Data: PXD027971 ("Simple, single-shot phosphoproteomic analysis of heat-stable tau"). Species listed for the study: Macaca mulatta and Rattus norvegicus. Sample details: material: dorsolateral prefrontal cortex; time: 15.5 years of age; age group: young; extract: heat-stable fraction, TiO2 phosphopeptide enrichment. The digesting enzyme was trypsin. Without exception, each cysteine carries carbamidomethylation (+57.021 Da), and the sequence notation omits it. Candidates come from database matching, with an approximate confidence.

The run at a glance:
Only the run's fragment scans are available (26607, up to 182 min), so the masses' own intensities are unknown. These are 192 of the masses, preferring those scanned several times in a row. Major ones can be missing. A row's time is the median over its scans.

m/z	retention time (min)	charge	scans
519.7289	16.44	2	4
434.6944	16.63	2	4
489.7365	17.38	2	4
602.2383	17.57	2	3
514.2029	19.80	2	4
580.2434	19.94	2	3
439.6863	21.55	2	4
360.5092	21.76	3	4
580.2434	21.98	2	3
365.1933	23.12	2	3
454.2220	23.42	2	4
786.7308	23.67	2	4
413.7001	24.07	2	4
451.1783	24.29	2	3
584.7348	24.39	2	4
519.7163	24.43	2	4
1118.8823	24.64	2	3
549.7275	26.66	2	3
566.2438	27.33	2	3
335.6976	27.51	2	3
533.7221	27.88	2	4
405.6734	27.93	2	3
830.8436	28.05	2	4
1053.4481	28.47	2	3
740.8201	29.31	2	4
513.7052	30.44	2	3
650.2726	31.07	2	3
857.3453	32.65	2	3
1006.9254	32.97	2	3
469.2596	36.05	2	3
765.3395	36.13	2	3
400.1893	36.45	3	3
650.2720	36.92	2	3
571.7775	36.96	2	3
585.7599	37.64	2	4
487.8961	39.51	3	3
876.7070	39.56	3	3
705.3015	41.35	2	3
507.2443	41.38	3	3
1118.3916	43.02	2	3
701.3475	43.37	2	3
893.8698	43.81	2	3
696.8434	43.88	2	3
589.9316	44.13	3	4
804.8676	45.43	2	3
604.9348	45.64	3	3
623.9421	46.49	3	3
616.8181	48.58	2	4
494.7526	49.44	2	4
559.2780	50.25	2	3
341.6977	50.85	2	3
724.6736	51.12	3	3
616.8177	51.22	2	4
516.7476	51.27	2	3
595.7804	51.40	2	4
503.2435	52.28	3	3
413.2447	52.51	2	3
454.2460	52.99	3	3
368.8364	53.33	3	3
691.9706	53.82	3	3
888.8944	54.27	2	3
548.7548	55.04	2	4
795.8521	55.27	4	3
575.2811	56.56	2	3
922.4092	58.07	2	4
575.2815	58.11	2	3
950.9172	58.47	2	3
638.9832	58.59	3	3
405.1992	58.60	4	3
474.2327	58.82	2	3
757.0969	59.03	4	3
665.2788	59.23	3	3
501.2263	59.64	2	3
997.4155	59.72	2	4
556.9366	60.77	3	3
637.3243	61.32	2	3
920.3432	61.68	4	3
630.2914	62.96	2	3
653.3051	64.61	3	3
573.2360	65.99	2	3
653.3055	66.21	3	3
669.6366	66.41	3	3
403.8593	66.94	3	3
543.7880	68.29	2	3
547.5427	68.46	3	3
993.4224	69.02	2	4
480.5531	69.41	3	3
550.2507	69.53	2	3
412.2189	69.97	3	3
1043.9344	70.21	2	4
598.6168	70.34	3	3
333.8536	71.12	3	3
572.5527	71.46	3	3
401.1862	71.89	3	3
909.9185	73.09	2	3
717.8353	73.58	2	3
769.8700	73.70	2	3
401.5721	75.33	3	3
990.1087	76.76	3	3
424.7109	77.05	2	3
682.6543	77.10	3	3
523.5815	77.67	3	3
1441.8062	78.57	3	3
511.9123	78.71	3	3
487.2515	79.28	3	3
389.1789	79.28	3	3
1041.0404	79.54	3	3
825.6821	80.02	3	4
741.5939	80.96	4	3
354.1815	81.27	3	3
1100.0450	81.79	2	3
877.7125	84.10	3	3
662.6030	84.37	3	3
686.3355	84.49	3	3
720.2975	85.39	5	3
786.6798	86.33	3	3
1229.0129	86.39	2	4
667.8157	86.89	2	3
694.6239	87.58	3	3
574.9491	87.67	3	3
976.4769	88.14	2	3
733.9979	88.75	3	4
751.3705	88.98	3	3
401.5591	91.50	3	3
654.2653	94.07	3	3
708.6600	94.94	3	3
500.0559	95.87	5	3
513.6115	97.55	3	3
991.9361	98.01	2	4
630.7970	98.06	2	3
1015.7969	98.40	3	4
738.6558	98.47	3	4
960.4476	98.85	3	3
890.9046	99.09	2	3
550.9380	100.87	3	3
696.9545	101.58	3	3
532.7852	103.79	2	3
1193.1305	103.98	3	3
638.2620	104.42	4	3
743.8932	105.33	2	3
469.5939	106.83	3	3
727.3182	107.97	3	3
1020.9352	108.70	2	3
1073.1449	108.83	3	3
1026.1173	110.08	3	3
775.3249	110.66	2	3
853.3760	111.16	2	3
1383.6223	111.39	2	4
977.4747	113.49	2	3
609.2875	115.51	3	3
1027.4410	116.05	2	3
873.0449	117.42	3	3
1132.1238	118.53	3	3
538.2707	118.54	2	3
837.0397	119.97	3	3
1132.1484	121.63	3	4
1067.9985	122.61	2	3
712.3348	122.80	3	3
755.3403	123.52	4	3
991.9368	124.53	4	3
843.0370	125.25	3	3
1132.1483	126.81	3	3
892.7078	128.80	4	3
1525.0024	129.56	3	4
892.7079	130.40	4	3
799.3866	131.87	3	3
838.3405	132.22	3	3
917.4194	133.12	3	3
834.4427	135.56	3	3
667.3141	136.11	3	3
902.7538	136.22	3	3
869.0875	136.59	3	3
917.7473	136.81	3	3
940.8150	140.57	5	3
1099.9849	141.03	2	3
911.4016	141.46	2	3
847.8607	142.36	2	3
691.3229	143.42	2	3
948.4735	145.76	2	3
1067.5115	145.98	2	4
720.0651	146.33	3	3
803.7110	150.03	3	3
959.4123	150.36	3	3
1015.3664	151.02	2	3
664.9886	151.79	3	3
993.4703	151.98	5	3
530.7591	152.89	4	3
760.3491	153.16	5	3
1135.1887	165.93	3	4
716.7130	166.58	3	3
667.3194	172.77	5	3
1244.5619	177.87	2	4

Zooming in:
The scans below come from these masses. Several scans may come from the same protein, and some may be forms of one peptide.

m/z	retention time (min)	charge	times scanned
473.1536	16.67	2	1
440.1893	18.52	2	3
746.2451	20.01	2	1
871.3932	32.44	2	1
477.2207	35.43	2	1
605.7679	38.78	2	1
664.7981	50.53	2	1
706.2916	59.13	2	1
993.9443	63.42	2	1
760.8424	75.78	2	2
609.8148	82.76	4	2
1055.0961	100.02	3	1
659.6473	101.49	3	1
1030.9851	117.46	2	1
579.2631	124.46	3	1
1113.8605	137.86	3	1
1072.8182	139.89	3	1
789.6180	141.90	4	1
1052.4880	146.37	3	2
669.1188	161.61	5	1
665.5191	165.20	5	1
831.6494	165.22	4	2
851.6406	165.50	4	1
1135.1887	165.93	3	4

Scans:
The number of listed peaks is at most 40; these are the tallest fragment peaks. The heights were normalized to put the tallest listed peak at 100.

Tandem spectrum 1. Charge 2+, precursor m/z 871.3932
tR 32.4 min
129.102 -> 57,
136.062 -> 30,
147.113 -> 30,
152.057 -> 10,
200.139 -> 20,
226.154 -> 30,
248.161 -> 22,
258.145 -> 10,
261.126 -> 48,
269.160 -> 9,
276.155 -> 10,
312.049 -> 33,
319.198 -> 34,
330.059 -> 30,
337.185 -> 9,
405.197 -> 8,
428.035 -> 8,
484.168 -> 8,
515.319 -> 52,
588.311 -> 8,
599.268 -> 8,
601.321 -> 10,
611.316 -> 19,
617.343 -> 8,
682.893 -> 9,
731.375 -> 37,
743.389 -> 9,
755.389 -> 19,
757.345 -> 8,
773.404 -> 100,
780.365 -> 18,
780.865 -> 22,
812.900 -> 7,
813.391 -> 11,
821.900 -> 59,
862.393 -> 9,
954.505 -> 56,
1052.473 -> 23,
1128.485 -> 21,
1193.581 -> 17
Match: KPEEDASSSQS(ph)PVATK selected as M+1 (prob. 60%) / KPEEDASSS(ph)QSPVATK selected as M+1 (prob. 15%) / KPEEDASS(ph)SQSPVATK selected as M+1 (prob. 10%)
Fragment matches, taking the likeliest candidate: 129.102 (y1-H2O) | 147.113 (y1) | 226.154 (b2) | 248.161 (y2) | 319.198 (y3) | 337.185 (b3-H2O) | 515.319 (y5) | 599.268 (b5) | 821.900 (parent-H3PO4^2+) | 1128.485 (b11-H3PO4)

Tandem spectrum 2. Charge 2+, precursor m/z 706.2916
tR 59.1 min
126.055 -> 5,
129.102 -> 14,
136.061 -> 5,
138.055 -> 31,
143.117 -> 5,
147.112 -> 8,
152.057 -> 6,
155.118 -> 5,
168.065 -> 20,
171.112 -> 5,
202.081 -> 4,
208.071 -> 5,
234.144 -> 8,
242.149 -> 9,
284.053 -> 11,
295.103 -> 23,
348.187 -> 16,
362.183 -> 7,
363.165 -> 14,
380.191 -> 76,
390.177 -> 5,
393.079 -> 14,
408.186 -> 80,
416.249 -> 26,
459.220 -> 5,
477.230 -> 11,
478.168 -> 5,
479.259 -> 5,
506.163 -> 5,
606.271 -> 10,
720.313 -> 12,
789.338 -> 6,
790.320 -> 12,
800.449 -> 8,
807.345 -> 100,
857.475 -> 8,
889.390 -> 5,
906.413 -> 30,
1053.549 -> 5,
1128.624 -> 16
Match: (pyro)-QNS(ph)LVSNEENSK (prob. 99%)
Fragment matches: 129.102 (y1-H2O) | 147.112 (y1) | 202.081 (internal SN) | 208.071 (b2-H2O) | 234.144 (y2) | 295.103 (b3-H3PO4) | 348.187 (y3) | 393.079 (b3) | 408.186 (b4-H3PO4) | 459.220 (y4-H2O) | 477.230 (y4) | 478.168 (a4) | 506.163 (b4) | 606.271 (y5) | 720.313 (y6) | 789.338 (y7-H2O) | 790.320 (y7-NH3) | 807.345 (y7) | 889.390 (y8-NH3) | 906.413 (y8)

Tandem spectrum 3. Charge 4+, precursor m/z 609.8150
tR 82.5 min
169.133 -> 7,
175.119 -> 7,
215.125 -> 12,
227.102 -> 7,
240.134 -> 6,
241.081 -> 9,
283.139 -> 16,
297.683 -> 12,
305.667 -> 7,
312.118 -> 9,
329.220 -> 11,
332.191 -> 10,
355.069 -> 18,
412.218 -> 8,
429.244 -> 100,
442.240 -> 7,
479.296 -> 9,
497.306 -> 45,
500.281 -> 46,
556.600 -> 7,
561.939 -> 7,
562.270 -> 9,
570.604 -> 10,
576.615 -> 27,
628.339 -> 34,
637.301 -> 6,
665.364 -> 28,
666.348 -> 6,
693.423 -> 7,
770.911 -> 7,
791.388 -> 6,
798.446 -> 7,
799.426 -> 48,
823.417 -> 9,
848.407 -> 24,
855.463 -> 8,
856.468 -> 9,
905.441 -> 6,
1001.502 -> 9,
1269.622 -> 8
Match: KSLPAPVAQRPDS(ph)PGGGLQAPGQK (prob. 99%)
Fragment matches: 215.125 (y4^2+) | 283.139 (internal PGQ) | 297.683 (b6^2+) | 329.220 (b3) | 332.191 (y3) | 412.218 (y4-NH3) | 429.244 (y4) | 479.296 (b5-H2O) | 497.306 (b5) | 500.281 (y5) | 628.339 (y6) | 665.364 (b13-H3PO4^2+) | 693.423 (b7) | 770.911 (b16-H3PO4^2+) | 791.388 (b15^2+) | 798.446 (y8) | 799.426 (b17-H3PO4^2+) | 823.417 (y17-H3PO4^2+) | 848.407 (b17^2+) | 855.463 (y9) | 856.468 (y9 M+1)

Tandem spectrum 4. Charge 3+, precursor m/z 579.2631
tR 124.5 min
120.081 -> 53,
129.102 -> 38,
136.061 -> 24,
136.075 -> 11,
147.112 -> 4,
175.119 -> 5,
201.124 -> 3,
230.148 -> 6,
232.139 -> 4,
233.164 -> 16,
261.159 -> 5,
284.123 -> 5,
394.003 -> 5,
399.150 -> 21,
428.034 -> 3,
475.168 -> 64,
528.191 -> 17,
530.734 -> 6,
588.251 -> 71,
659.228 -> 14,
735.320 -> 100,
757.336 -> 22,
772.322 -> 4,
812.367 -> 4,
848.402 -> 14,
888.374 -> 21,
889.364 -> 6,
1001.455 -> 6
Match: TKPADDEMLFIY(ph)GR (prob. 98%)
Fragment matches: 120.081 (imm F) | 136.075 (imm Y) | 175.119 (y1) | 230.148 (b2) | 232.139 (y2) | 233.164 (internal LF-CO) | 261.159 (internal LF) | 284.123 (internal PAD) | 399.150 (internal PADD) | 475.168 (y3) | 528.191 (internal PADDE) | 588.251 (y4) | 659.228 (internal PADDEM) | 735.320 (y5) | 757.336 (b7) | 772.322 (b13-H2O^2+) | 848.402 (y6) | 888.374 (b8) | 1001.455 (b9)

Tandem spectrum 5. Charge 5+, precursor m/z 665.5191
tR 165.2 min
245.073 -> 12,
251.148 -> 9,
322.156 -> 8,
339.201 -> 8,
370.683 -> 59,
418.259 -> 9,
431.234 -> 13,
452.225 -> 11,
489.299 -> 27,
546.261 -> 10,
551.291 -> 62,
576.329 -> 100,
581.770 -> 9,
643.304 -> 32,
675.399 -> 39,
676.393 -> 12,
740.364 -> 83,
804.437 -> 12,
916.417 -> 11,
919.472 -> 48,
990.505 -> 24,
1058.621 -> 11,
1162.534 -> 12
Match: HLSNVSSTGSIDMVDS(ph)PQLATLADEVSASLAK (prob. 30%) / HLSNVSSTGS(ph)IDMVDSPQLATLADEVSASLAK (prob. 15%) / HLSNVSS(ph)TGSIDMVDSPQLATLADEVSASLAK (prob. 15%) / HLSNVSSTGSIDMVDSPQLAT(ph)LADEVSASLAK (prob. 10%)
Fragment matches, taking the likeliest candidate: 245.073 (internal DE) | 251.148 (b2) | 339.201 (internal PQL) | 418.259 (y4) | 452.225 (b4) | 489.299 (y5) | 551.291 (b5) | 576.329 (y6) | 675.399 (y7) | 804.437 (y8) | 919.472 (y9) | 990.505 (y10)

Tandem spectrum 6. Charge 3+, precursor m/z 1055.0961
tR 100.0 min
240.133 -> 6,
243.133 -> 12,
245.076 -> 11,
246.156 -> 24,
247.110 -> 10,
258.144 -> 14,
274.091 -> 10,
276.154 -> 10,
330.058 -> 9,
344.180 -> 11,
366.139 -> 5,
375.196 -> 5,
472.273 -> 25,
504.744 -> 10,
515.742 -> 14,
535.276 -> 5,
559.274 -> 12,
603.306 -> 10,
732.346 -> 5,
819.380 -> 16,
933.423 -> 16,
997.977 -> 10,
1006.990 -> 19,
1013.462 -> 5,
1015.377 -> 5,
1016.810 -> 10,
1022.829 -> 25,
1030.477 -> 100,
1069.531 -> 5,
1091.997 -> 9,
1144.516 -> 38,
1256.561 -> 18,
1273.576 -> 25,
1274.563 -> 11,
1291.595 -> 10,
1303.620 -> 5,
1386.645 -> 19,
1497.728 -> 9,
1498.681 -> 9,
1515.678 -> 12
Match: DNDDDQS(ph)DKGTYTIELENPNSEEVEAR (prob. 45%) / DNDDDQSDKGT(ph)YTIELENPNSEEVEAR (prob. 25%) / DNDDDQSDKGTYT(ph)IELENPNSEEVEAR (prob. 20%) / DNDDDQSDKGTY(ph)TIELENPNSEEVEAR (prob. 10%)
Fragment matches, taking the likeliest candidate: 243.133 (internal IE) | 246.156 (y2) | 344.180 (internal TIE) | 375.196 (y3) | 515.742 (y9^2+) | 603.306 (y5) | 732.346 (y6) | 819.380 (y7) | 933.423 (y8) | 1030.477 (y9) | 1144.516 (y10) | 1386.645 (y12) | 1515.678 (y13)

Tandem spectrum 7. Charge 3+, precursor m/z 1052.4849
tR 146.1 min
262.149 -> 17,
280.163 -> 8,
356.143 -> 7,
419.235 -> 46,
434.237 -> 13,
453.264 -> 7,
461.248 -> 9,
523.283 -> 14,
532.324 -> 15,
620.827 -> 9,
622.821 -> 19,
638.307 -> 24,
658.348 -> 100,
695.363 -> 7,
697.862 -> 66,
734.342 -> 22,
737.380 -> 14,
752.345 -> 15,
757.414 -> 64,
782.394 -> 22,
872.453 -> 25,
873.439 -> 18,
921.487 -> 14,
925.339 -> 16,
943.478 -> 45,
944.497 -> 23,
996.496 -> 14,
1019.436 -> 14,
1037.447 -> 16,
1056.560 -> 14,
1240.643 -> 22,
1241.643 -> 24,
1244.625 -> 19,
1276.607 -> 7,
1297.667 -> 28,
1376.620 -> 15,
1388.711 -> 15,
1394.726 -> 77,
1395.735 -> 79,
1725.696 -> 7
Match: EN(deam)GHVTISESPEELGT(ph)PGPSLADVPGLESR (prob. 90%)
Fragment matches: 262.149 (y2) | 356.143 (internal PEE) | 523.283 (internal PGPSLA) | 620.827 (y12^2+) | 658.348 (y6) | 697.862 (y14^2+) | 734.342 (b7-H2O) | 752.345 (b7) | 757.414 (y7) | 943.478 (y9) | 1037.447 (b10-H2O) | 1056.560 (y10) | 1240.643 (y12) | 1241.643 (y12 M+1) | 1297.667 (y13) | 1394.726 (y14) | 1395.735 (y14 M+1)

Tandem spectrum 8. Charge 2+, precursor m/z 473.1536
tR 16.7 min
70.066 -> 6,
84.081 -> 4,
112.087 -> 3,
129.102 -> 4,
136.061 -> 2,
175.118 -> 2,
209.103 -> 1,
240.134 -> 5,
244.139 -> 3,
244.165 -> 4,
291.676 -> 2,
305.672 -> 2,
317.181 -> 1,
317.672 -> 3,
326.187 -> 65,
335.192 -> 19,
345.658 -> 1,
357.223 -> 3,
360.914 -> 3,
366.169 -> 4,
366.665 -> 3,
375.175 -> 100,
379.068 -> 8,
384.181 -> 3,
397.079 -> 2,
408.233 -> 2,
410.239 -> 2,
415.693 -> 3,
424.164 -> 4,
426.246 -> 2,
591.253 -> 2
Match: no confident match

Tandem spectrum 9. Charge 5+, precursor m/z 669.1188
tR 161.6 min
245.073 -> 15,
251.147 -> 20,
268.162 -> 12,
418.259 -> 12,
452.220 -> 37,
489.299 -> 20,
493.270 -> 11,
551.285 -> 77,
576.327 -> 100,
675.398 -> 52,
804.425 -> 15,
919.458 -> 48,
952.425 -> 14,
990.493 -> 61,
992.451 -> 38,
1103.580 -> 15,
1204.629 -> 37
Match: HLSNVSSTGSIDM(ox)VDS(ph)PQLATLADEVSASLAK selected as M+2 (prob. 35%) / HLSNVSS(ph)TGSIDM(ox)VDSPQLATLADEVSASLAK selected as M+2 (prob. 15%) / HLSNVSSTGS(ph)IDM(ox)VDSPQLATLADEVSASLAK selected as M+2 (prob. 15%) / HLSNVS(ph)STGSIDM(ox)VDSPQLATLADEVSASLAK selected as M+2 (prob. 15%)
Fragment matches, taking the likeliest candidate: 245.073 (internal DE) | 251.147 (b2) | 418.259 (y4) | 452.220 (b4) | 489.299 (y5) | 551.285 (b5) | 576.327 (y6) | 675.398 (y7) | 804.425 (y8) | 919.458 (y9) | 952.425 (b10-H2O) | 990.493 (y10) | 1103.580 (y11) | 1204.629 (y12)

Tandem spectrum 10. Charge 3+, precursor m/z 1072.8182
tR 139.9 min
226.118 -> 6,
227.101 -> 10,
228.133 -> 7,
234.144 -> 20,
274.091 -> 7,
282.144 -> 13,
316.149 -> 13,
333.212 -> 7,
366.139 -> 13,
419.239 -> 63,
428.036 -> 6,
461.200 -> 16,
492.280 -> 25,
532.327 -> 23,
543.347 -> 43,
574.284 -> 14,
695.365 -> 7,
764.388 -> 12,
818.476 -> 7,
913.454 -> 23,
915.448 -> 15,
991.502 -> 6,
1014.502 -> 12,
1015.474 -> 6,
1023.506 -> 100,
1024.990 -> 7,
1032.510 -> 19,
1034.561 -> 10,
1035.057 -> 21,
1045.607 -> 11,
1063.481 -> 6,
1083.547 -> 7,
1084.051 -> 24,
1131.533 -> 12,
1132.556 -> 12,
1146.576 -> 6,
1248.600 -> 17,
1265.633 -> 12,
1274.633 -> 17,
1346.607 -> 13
Match: no reliable match

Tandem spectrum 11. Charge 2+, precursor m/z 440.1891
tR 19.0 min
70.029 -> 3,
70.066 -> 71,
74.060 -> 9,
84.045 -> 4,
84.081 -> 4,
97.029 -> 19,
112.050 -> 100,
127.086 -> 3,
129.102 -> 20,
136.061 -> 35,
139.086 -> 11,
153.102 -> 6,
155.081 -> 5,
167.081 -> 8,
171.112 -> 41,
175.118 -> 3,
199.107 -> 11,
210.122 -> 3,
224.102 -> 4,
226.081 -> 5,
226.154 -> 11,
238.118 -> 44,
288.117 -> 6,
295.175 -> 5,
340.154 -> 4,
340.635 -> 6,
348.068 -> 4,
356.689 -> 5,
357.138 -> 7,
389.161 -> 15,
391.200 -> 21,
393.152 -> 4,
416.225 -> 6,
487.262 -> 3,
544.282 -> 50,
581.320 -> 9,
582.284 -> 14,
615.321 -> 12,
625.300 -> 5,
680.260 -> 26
Match: S(ph)PAGASGPR (prob. 99%)
Fragment matches: 70.066 (imm P) | 167.081 (b2-H3PO4) | 175.118 (y1) | 238.118 (b3-H3PO4) | 356.689 (y8^2+) | 391.200 (parent-H3PO4^2+) | 416.225 (y4) | 487.262 (y5) | 544.282 (y6) | 615.321 (y7)

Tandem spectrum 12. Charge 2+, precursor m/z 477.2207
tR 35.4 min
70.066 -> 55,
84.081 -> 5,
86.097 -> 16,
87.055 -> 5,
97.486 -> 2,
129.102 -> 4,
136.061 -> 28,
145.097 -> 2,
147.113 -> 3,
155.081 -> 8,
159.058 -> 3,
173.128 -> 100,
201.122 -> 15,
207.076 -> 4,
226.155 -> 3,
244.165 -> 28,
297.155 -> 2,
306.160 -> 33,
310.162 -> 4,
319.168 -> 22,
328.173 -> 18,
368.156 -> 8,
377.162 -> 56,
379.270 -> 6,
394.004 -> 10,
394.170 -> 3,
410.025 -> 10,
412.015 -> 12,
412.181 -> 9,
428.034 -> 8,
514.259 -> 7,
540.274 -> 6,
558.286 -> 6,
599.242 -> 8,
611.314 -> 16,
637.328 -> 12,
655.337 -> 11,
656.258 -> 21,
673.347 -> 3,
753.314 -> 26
Match: SLPGSTS(ph)PK (prob. 65%) / SLPGS(ph)TSPK (prob. 25%) / SLPGST(ph)SPK (prob. 10%)
Fragment matches, taking the likeliest candidate: 70.066 (imm P) | 84.081 (imm K-NH3) | 86.097 (imm L/I) | 129.102 (y1-H2O) | 147.113 (y1) | 155.081 (internal PG) | 173.128 (a2) | 201.122 (b2) | 226.155 (y2-H2O) | 244.165 (y2) | 328.173 (y7-H3PO4^2+) | 368.156 (y7-H2O^2+) | 377.162 (y7^2+) | 558.286 (y6-H3PO4) | 599.242 (y5) | 655.337 (y7-H3PO4) | 656.258 (y6) | 753.314 (y7)

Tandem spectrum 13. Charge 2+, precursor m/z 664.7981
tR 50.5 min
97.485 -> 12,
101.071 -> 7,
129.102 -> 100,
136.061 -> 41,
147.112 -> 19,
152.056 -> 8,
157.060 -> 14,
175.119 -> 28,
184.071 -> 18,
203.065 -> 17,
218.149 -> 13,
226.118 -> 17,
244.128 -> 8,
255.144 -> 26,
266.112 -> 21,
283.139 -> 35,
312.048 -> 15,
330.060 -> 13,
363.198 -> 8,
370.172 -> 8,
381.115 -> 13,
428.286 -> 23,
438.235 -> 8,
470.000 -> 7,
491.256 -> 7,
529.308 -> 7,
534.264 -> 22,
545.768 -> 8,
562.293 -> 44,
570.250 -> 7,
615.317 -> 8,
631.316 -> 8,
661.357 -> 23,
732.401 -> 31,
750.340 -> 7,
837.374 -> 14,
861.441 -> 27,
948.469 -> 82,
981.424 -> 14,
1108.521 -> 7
Match: S(ph)NVSEAVAQSTR (prob. 99%)
Fragment matches: 101.071 (imm Q) | 175.119 (y1) | 184.071 (b2-H3PO4) | 283.139 (b3-H3PO4) | 363.198 (y3) | 370.172 (b4-H3PO4) | 381.115 (b3) | 491.256 (y4) | 562.293 (y5) | 570.250 (b6-H3PO4) | 661.357 (y6) | 732.401 (y7) | 861.441 (y8) | 948.469 (y9)

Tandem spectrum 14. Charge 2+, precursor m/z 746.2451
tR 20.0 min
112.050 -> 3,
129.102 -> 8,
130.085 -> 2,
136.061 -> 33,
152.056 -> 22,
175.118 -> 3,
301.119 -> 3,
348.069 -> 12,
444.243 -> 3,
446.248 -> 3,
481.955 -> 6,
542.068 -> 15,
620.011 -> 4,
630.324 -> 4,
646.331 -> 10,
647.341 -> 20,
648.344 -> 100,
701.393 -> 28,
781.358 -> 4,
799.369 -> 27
Match: (ac)-SNGY(ph)S(ph)TDENFR (prob. 40%) / (ac)-S(ph)NGYS(ph)TDENFR (prob. 20%) / (ac)-SNGYS(ph)T(ph)DENFR (prob. 15%) / (ac)-SNGY(ph)ST(ph)DENFR (prob. 10%)
Fragment matches, taking the likeliest candidate: 175.118 (y1) | 301.119 (b3) | 781.358 (y6)

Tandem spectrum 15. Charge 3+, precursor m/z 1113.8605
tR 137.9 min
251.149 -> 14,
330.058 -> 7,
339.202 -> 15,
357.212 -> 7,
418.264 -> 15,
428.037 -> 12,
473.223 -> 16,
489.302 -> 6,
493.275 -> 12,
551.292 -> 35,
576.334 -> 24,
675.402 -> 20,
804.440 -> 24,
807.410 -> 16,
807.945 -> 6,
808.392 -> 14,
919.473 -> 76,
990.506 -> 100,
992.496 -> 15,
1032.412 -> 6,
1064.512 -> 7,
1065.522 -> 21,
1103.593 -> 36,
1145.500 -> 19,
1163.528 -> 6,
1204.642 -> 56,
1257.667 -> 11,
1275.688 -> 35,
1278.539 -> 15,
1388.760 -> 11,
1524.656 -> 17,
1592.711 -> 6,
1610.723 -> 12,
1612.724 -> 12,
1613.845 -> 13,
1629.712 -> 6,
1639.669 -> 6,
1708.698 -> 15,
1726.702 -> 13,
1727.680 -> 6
Match: HLSNVSS(ph)TGSIDM(ox)VDSPQLATLADEVSASLAK (prob. 40%) / HLSNVS(ph)STGSIDM(ox)VDSPQLATLADEVSASLAK (prob. 30%) / HLSNVSST(ph)GSIDM(ox)VDSPQLATLADEVSASLAK (prob. 15%) / HLSNVSSTGS(ph)IDM(ox)VDSPQLATLADEVSASLAK (prob. 10%)
Fragment matches, taking the likeliest candidate: 251.149 (b2) | 339.202 (internal PQL) | 357.212 (internal ATLA) | 418.264 (y4) | 489.302 (y5) | 551.292 (b5) | 576.334 (y6) | 675.402 (y7) | 804.440 (y8) | 808.392 (b8-H3PO4) | 919.473 (y9) | 990.506 (y10) | 1032.412 (b10-H2O) | 1065.522 (b11-H3PO4) | 1103.593 (y11) | 1145.500 (b11-H2O) | 1204.642 (y12) | 1257.667 (y13-H2O) | 1275.688 (y13) | 1278.539 (b12) | 1388.760 (y14) | 1524.656 (b14) | 1639.669 (b15) | 1708.698 (b16-H2O) | 1726.702 (b16)

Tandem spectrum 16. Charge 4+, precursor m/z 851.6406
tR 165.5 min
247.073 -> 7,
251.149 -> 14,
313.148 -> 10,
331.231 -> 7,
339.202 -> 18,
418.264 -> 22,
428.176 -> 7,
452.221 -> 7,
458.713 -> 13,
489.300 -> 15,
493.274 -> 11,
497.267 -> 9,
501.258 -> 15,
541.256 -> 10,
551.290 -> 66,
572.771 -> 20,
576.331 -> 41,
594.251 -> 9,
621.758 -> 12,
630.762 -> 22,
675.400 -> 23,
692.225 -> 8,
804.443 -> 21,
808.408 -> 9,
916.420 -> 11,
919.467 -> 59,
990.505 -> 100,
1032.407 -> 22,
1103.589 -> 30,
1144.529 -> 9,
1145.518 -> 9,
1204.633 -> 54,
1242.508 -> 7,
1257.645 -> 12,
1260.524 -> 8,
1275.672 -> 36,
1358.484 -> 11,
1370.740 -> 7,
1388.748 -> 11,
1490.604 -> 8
Match: HLSNVSS(ph)TGS(ph)IDMVDSPQLATLADEVSASLAK (prob. 20%) / HLSNVS(ph)S(ph)TGSIDMVDSPQLATLADEVSASLAK (prob. 20%) / HLSNVS(ph)STGS(ph)IDMVDSPQLATLADEVSASLAK (prob. 20%) / HLSNVSS(ph)T(ph)GSIDMVDSPQLATLADEVSASLAK (prob. 10%)
Fragment matches, taking the likeliest candidate: 247.073 (internal DM) | 251.149 (b2) | 313.148 (internal SPQ) | 331.231 (y3) | 339.202 (internal PQL) | 418.264 (y4) | 428.176 (internal DSPQ) | 452.221 (b4) | 489.300 (y5) | 551.290 (b5) | 576.331 (y6) | 630.762 (b12-H3PO4^2+) | 675.400 (y7) | 804.443 (y8) | 919.467 (y9) | 990.505 (y10) | 1032.407 (b10-H3PO4) | 1103.589 (y11) | 1204.633 (y12) | 1260.524 (b12-H3PO4) | 1275.672 (y13) | 1358.484 (b12) | 1370.740 (y14-H2O) | 1388.748 (y14)

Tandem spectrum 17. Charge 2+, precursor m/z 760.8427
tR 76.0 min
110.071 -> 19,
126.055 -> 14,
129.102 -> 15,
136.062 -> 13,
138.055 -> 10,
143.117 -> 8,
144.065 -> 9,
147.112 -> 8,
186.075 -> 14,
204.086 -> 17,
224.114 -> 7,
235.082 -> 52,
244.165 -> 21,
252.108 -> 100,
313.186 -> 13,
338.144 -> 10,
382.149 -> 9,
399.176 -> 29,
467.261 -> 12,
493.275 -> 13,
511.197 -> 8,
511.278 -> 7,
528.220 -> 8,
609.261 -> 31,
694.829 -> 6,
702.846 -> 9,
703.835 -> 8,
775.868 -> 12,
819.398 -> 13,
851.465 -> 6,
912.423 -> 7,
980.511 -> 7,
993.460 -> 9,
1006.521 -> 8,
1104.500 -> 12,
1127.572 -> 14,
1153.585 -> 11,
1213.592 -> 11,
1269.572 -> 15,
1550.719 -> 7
Match: NHFESSPLPTS(ph)PK (prob. 95%)
Fragment matches: 110.071 (imm H) | 129.102 (y1-H2O) | 147.112 (y1) | 224.114 (a2) | 235.082 (b2-NH3) | 244.165 (y2) | 252.108 (b2) | 313.186 (y3-H3PO4) | 382.149 (b3-NH3) | 399.176 (b3) | 511.197 (b4-NH3) | 528.220 (b4) | 609.261 (y5) | 819.398 (y7) | 912.423 (b8) | 993.460 (y9) | 1104.500 (y10-H2O) | 1269.572 (y11)

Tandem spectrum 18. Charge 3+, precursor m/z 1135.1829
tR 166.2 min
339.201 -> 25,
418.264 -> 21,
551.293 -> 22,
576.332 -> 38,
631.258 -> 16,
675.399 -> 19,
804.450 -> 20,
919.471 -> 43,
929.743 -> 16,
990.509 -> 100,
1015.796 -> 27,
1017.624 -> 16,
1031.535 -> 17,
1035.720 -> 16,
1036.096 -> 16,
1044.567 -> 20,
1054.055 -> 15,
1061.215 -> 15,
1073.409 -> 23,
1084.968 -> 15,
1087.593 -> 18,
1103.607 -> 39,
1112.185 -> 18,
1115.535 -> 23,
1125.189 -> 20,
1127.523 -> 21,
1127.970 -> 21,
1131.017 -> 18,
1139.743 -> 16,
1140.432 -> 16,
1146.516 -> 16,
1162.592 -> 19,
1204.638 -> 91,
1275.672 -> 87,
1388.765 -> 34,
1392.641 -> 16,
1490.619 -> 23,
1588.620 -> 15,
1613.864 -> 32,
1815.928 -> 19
Match: HLSNVSS(ph)TGS(ph)IDMVDSPQLATLADEVSASLAK (prob. 15%) / HLSNVS(ph)STGS(ph)IDMVDSPQLATLADEVSASLAK (prob. 10%) / HLSNVS(ph)S(ph)TGSIDMVDSPQLATLADEVSASLAK (prob. 10%) / HLS(ph)NVSSTGS(ph)IDMVDSPQLATLADEVSASLAK (prob. 5%)
Fragment matches, taking the likeliest candidate: 339.201 (internal PQL) | 418.264 (y4) | 551.293 (b5) | 576.332 (y6) | 675.399 (y7) | 804.450 (y8) | 919.471 (y9) | 990.509 (y10) | 1103.607 (y11) | 1204.638 (y12) | 1275.672 (y13) | 1388.765 (y14) | 1490.619 (b14-H3PO4) | 1588.620 (b14) | 1613.864 (y16) | 1815.928 (y18)

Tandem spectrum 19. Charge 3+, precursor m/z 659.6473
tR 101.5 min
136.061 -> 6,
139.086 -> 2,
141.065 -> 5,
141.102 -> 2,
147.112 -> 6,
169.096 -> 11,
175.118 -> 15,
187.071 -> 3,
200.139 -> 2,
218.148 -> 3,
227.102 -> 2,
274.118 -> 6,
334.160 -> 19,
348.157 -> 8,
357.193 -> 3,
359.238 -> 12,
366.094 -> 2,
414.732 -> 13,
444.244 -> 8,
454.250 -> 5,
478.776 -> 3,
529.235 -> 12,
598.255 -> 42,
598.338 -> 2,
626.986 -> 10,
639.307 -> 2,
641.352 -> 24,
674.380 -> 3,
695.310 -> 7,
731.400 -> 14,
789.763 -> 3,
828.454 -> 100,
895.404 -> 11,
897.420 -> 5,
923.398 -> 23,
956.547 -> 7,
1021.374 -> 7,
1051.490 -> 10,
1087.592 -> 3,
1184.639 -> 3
Match: REQDS(ph)PPMKPGSLDAIR (prob. 99%)
Fragment matches: 175.118 (y1) | 187.071 (internal DA) | 348.157 (b6-H3PO4^2+) | 357.193 (internal PMK) | 359.238 (y3) | 414.732 (y8^2+) | 454.250 (internal PPMK) | 478.776 (y9^2+) | 529.235 (b4) | 598.255 (b5-H3PO4) | 626.986 (parent-H3PO4^3+) | 641.352 (y12^2+) | 674.380 (y6) | 695.310 (b6-H3PO4) | 731.400 (y7) | 828.454 (y8) | 923.398 (b8-H3PO4) | 956.547 (y9) | 1021.374 (b8) | 1051.490 (b9-H3PO4) | 1087.592 (y10) | 1184.639 (y11)

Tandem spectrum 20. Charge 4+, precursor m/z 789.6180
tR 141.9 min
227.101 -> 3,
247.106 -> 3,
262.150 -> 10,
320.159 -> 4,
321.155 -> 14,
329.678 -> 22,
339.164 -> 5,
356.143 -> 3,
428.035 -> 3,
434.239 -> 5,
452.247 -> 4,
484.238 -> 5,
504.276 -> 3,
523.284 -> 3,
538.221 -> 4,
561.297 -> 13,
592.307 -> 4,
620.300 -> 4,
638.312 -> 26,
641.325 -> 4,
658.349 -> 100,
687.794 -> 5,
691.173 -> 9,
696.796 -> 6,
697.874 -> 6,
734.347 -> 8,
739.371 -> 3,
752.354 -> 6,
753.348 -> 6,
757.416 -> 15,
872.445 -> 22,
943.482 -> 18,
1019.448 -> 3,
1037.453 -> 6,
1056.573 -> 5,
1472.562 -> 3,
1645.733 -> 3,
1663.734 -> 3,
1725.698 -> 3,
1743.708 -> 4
The same neutral mass as scan 7, at another charge, but 4 min earlier. A modification may sit on another residue here, which would move the fragments between the two sites. Shared peaks include scan 7's b7, y2, y6, y7, y9 and y10.
Match: EN(deam)GHVTIS(ph)ESPEELGTPGPSLADVPGLESR (prob. 90%)
Fragment matches: 227.101 (internal PE) | 262.150 (y2) | 329.678 (y6^2+) | 339.164 (internal PGPS) | 356.143 (internal PEE) | 452.247 (internal PGPSL) | 484.238 (internal PSLAD) | 504.276 (y4) | 523.284 (internal PGPSLA) | 538.221 (b5) | 561.297 (y5) | 641.325 (y6-NH3) | 658.349 (y6) | 696.796 (b13-H3PO4^2+) | 734.347 (b7-H2O) | 752.354 (b7) | 757.416 (y7) | 872.445 (y8) | 943.482 (y9) | 1037.453 (b10-H3PO4) | 1056.573 (y10) | 1472.562 (b13-H2O) | 1663.734 (b16-H3PO4) | 1743.708 (b16-H2O)

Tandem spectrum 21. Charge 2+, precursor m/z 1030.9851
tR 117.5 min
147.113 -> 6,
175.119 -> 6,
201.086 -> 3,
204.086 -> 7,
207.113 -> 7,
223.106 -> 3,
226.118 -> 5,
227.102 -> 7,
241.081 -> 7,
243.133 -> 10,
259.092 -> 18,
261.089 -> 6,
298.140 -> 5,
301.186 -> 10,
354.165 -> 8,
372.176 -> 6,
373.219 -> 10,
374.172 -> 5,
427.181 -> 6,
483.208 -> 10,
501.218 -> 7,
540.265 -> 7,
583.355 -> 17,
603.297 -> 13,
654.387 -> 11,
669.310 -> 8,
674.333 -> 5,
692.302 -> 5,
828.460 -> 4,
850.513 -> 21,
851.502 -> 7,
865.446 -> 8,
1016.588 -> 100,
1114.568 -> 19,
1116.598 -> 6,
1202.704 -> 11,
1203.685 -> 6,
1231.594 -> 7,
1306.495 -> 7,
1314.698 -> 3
Match: EELEMESVPS(ph)PVAPLPTR (prob. 99%)
Fragment matches: 175.119 (y1) | 241.081 (b2-H2O) | 243.133 (internal EL) | 259.092 (b2) | 261.089 (internal EM) | 354.165 (b3-H2O) | 372.176 (b3) | 373.219 (y3) | 374.172 (internal LEM) | 483.208 (b4-H2O) | 501.218 (b4) | 583.355 (y5) | 654.387 (y6) | 850.513 (y8) | 1016.588 (y10-H3PO4) | 1114.568 (y10)

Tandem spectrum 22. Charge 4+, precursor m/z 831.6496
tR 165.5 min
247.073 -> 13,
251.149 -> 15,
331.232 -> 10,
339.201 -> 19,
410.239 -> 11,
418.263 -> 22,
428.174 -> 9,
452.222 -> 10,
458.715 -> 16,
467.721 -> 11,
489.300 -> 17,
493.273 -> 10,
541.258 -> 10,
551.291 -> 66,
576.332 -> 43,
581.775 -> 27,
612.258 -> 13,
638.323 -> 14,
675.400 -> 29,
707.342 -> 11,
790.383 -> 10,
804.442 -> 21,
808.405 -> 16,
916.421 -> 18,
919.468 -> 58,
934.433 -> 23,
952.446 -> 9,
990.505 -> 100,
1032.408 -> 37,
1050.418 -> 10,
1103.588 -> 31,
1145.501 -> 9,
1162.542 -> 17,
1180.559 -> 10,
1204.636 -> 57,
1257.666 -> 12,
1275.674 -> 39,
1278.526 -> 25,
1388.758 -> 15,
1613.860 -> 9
Match: HLSNVSS(ph)TGSIDMVDSPQLATLADEVSASLAK (prob. 60%) / HLSNVSST(ph)GSIDMVDSPQLATLADEVSASLAK (prob. 30%)
Fragment matches, taking the likeliest candidate: 247.073 (internal DM) | 251.149 (b2) | 331.232 (y3) | 339.201 (internal PQL) | 410.239 (internal PQLA) | 418.263 (y4) | 428.174 (internal DSPQ) | 452.222 (b4) | 489.300 (y5) | 551.291 (b5) | 576.332 (y6) | 638.323 (b6) | 675.400 (y7) | 707.342 (b7-H3PO4) | 804.442 (y8) | 919.468 (y9) | 952.446 (b10-H3PO4) | 990.505 (y10) | 1032.408 (b10-H2O) | 1050.418 (b10) | 1103.588 (y11) | 1145.501 (b11-H2O) | 1180.559 (b12-H3PO4) | 1204.636 (y12) | 1257.666 (y13-H2O) | 1275.674 (y13) | 1278.526 (b12) | 1388.758 (y14) | 1613.860 (y16)

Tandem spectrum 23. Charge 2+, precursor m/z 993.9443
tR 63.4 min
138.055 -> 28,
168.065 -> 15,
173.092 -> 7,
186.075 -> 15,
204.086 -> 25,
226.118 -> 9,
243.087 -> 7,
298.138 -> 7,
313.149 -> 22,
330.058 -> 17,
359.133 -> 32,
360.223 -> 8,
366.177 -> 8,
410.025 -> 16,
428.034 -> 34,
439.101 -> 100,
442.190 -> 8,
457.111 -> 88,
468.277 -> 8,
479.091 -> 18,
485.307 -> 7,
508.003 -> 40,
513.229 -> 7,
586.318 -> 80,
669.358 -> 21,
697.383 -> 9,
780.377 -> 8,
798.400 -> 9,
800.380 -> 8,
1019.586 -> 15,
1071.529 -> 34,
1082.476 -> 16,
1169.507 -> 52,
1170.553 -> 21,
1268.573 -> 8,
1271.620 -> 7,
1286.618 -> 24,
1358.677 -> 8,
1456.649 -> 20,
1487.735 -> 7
Match: ASATAESTVSSVET(ph)PEAAAK (prob. 90%)
Fragment matches: 298.138 (internal PEA) | 313.149 (b4-H2O) | 360.223 (y4) | 513.229 (b6-H2O) | 586.318 (y6) | 669.358 (y7-H3PO4) | 798.400 (y8-H3PO4) | 800.380 (b9-H2O) | 1071.529 (y11-H3PO4) | 1082.476 (y10) | 1169.507 (y11) | 1268.573 (y12) | 1358.677 (y14-H3PO4) | 1456.649 (y14)

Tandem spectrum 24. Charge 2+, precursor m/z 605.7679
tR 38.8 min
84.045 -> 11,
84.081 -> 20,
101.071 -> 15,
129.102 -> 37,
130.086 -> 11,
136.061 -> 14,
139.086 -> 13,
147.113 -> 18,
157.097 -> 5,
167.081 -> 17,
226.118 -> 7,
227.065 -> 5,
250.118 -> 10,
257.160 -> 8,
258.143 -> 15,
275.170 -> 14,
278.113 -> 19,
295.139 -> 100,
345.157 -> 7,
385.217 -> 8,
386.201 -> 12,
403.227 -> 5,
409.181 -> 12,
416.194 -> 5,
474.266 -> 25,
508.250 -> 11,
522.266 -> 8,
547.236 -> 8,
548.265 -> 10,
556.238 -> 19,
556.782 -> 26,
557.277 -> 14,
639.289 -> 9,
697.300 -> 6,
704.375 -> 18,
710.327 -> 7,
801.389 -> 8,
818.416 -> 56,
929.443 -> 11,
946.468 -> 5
Match: S(ph)PQNVMAQQK (prob. 99%)
Fragment matches: 84.045 (imm Q-NH3) | 84.081 (imm K-NH3) | 101.071 (imm Q) | 129.102 (y1-H2O) | 130.086 (y1-NH3) | 147.113 (y1) | 167.081 (b2-H3PO4) | 226.118 (internal PQ) | 257.160 (y2-H2O) | 258.143 (y2-NH3) | 275.170 (y2) | 295.139 (b3-H3PO4) | 345.157 (internal NVM) | 385.217 (y3-H2O) | 386.201 (y3-NH3) | 403.227 (y3) | 409.181 (b4-H3PO4) | 416.194 (internal NVMA) | 474.266 (y4) | 508.250 (b5-H3PO4) | 522.266 (y9^2+) | 556.782 (parent-H3PO4^2+) | 639.289 (b6-H3PO4) | 704.375 (y6) | 710.327 (b7-H3PO4) | 801.389 (y7-NH3) | 818.416 (y7) | 929.443 (y8-NH3) | 946.468 (y8)

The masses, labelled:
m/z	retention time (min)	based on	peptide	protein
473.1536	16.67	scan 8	no label	-
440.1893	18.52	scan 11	S(ph)PAGASGPR	HABP4
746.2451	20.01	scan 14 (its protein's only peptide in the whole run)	(ac)-SNGY(ph)S(ph)TDENFR (site uncertain)	KCNH7 (rests on one peptide)
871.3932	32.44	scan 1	KPEEDASSSQS(ph)PVATK selected as M+1 (site uncertain)	RTN1
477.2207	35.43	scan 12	SLPGSTS(ph)PK (site uncertain)	KCNB1
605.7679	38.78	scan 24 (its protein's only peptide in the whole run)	S(ph)PQNVMAQQK	KIAA1549 like (F7HE95) (rests on one peptide)
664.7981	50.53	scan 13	S(ph)NVSEAVAQSTR	TPI1
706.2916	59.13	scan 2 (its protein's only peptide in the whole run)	(pyro)-QNS(ph)LVSNEENSK	WBP4 (rests on one peptide)
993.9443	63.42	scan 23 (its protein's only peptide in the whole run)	ASATAESTVSSVET(ph)PEAAAK	HINT3 (rests on one peptide)
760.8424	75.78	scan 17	NHFESSPLPTS(ph)PK	KCNB1
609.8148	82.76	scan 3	KSLPAPVAQRPDS(ph)PGGGLQAPGQK	HABP4
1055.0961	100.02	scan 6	DNDDDQS(ph)DKGTYTIELENPNSEEVEAR (site uncertain)	CEP170
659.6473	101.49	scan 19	REQDS(ph)PPMKPGSLDAIR	RTN1
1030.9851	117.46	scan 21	EELEMESVPS(ph)PVAPLPTR	KCNB1
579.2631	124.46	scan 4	TKPADDEMLFIY(ph)GR	DBI
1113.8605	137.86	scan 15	HLSNVSS(ph)TGSIDM(ox)VDSPQLATLADEVSASLAK (site uncertain)	MAPT
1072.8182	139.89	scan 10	no label	-
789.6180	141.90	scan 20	EN(deam)GHVTIS(ph)ESPEELGTPGPSLADVPGLESR	RTN1
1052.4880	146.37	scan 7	EN(deam)GHVTISESPEELGT(ph)PGPSLADVPGLESR	RTN1
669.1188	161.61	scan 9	HLSNVSSTGSIDM(ox)VDS(ph)PQLATLADEVSASLAK selected as M+2 (only a guess)	MAPT, if the peptide is right
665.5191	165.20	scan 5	HLSNVSSTGSIDMVDS(ph)PQLATLADEVSASLAK (only a guess)	MAPT, if the peptide is right
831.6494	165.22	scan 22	HLSNVSS(ph)TGSIDMVDSPQLATLADEVSASLAK (site uncertain)	MAPT
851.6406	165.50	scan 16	HLSNVSS(ph)TGS(ph)IDMVDSPQLATLADEVSASLAK (only a guess)	MAPT, if the peptide is right
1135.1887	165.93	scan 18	HLSNVSS(ph)TGS(ph)IDMVDSPQLATLADEVSASLAK (only a guess)	MAPT, if the peptide is right

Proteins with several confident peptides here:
- Scans 1, 7, 19 and 20: 3 peptides of Reticulon (RTN1, I2CY00). These scans cover residues 130-159, 483-499 and 553-568 of its 776 residues.
- Scans 3 and 11: 2 peptides of Hyaluronan binding protein 4 (HABP4, A0A5F7ZB11). These scans cover residues 75-83 and 97-120 of its 414 residues.
- Scans 12, 17 and 21: 3 peptides of Potassium voltage-gated channel subfamily B member 1 (KCNB1, F7HS63). These scans cover residues 558-575, 777-785 and 795-807 of its 858 residues.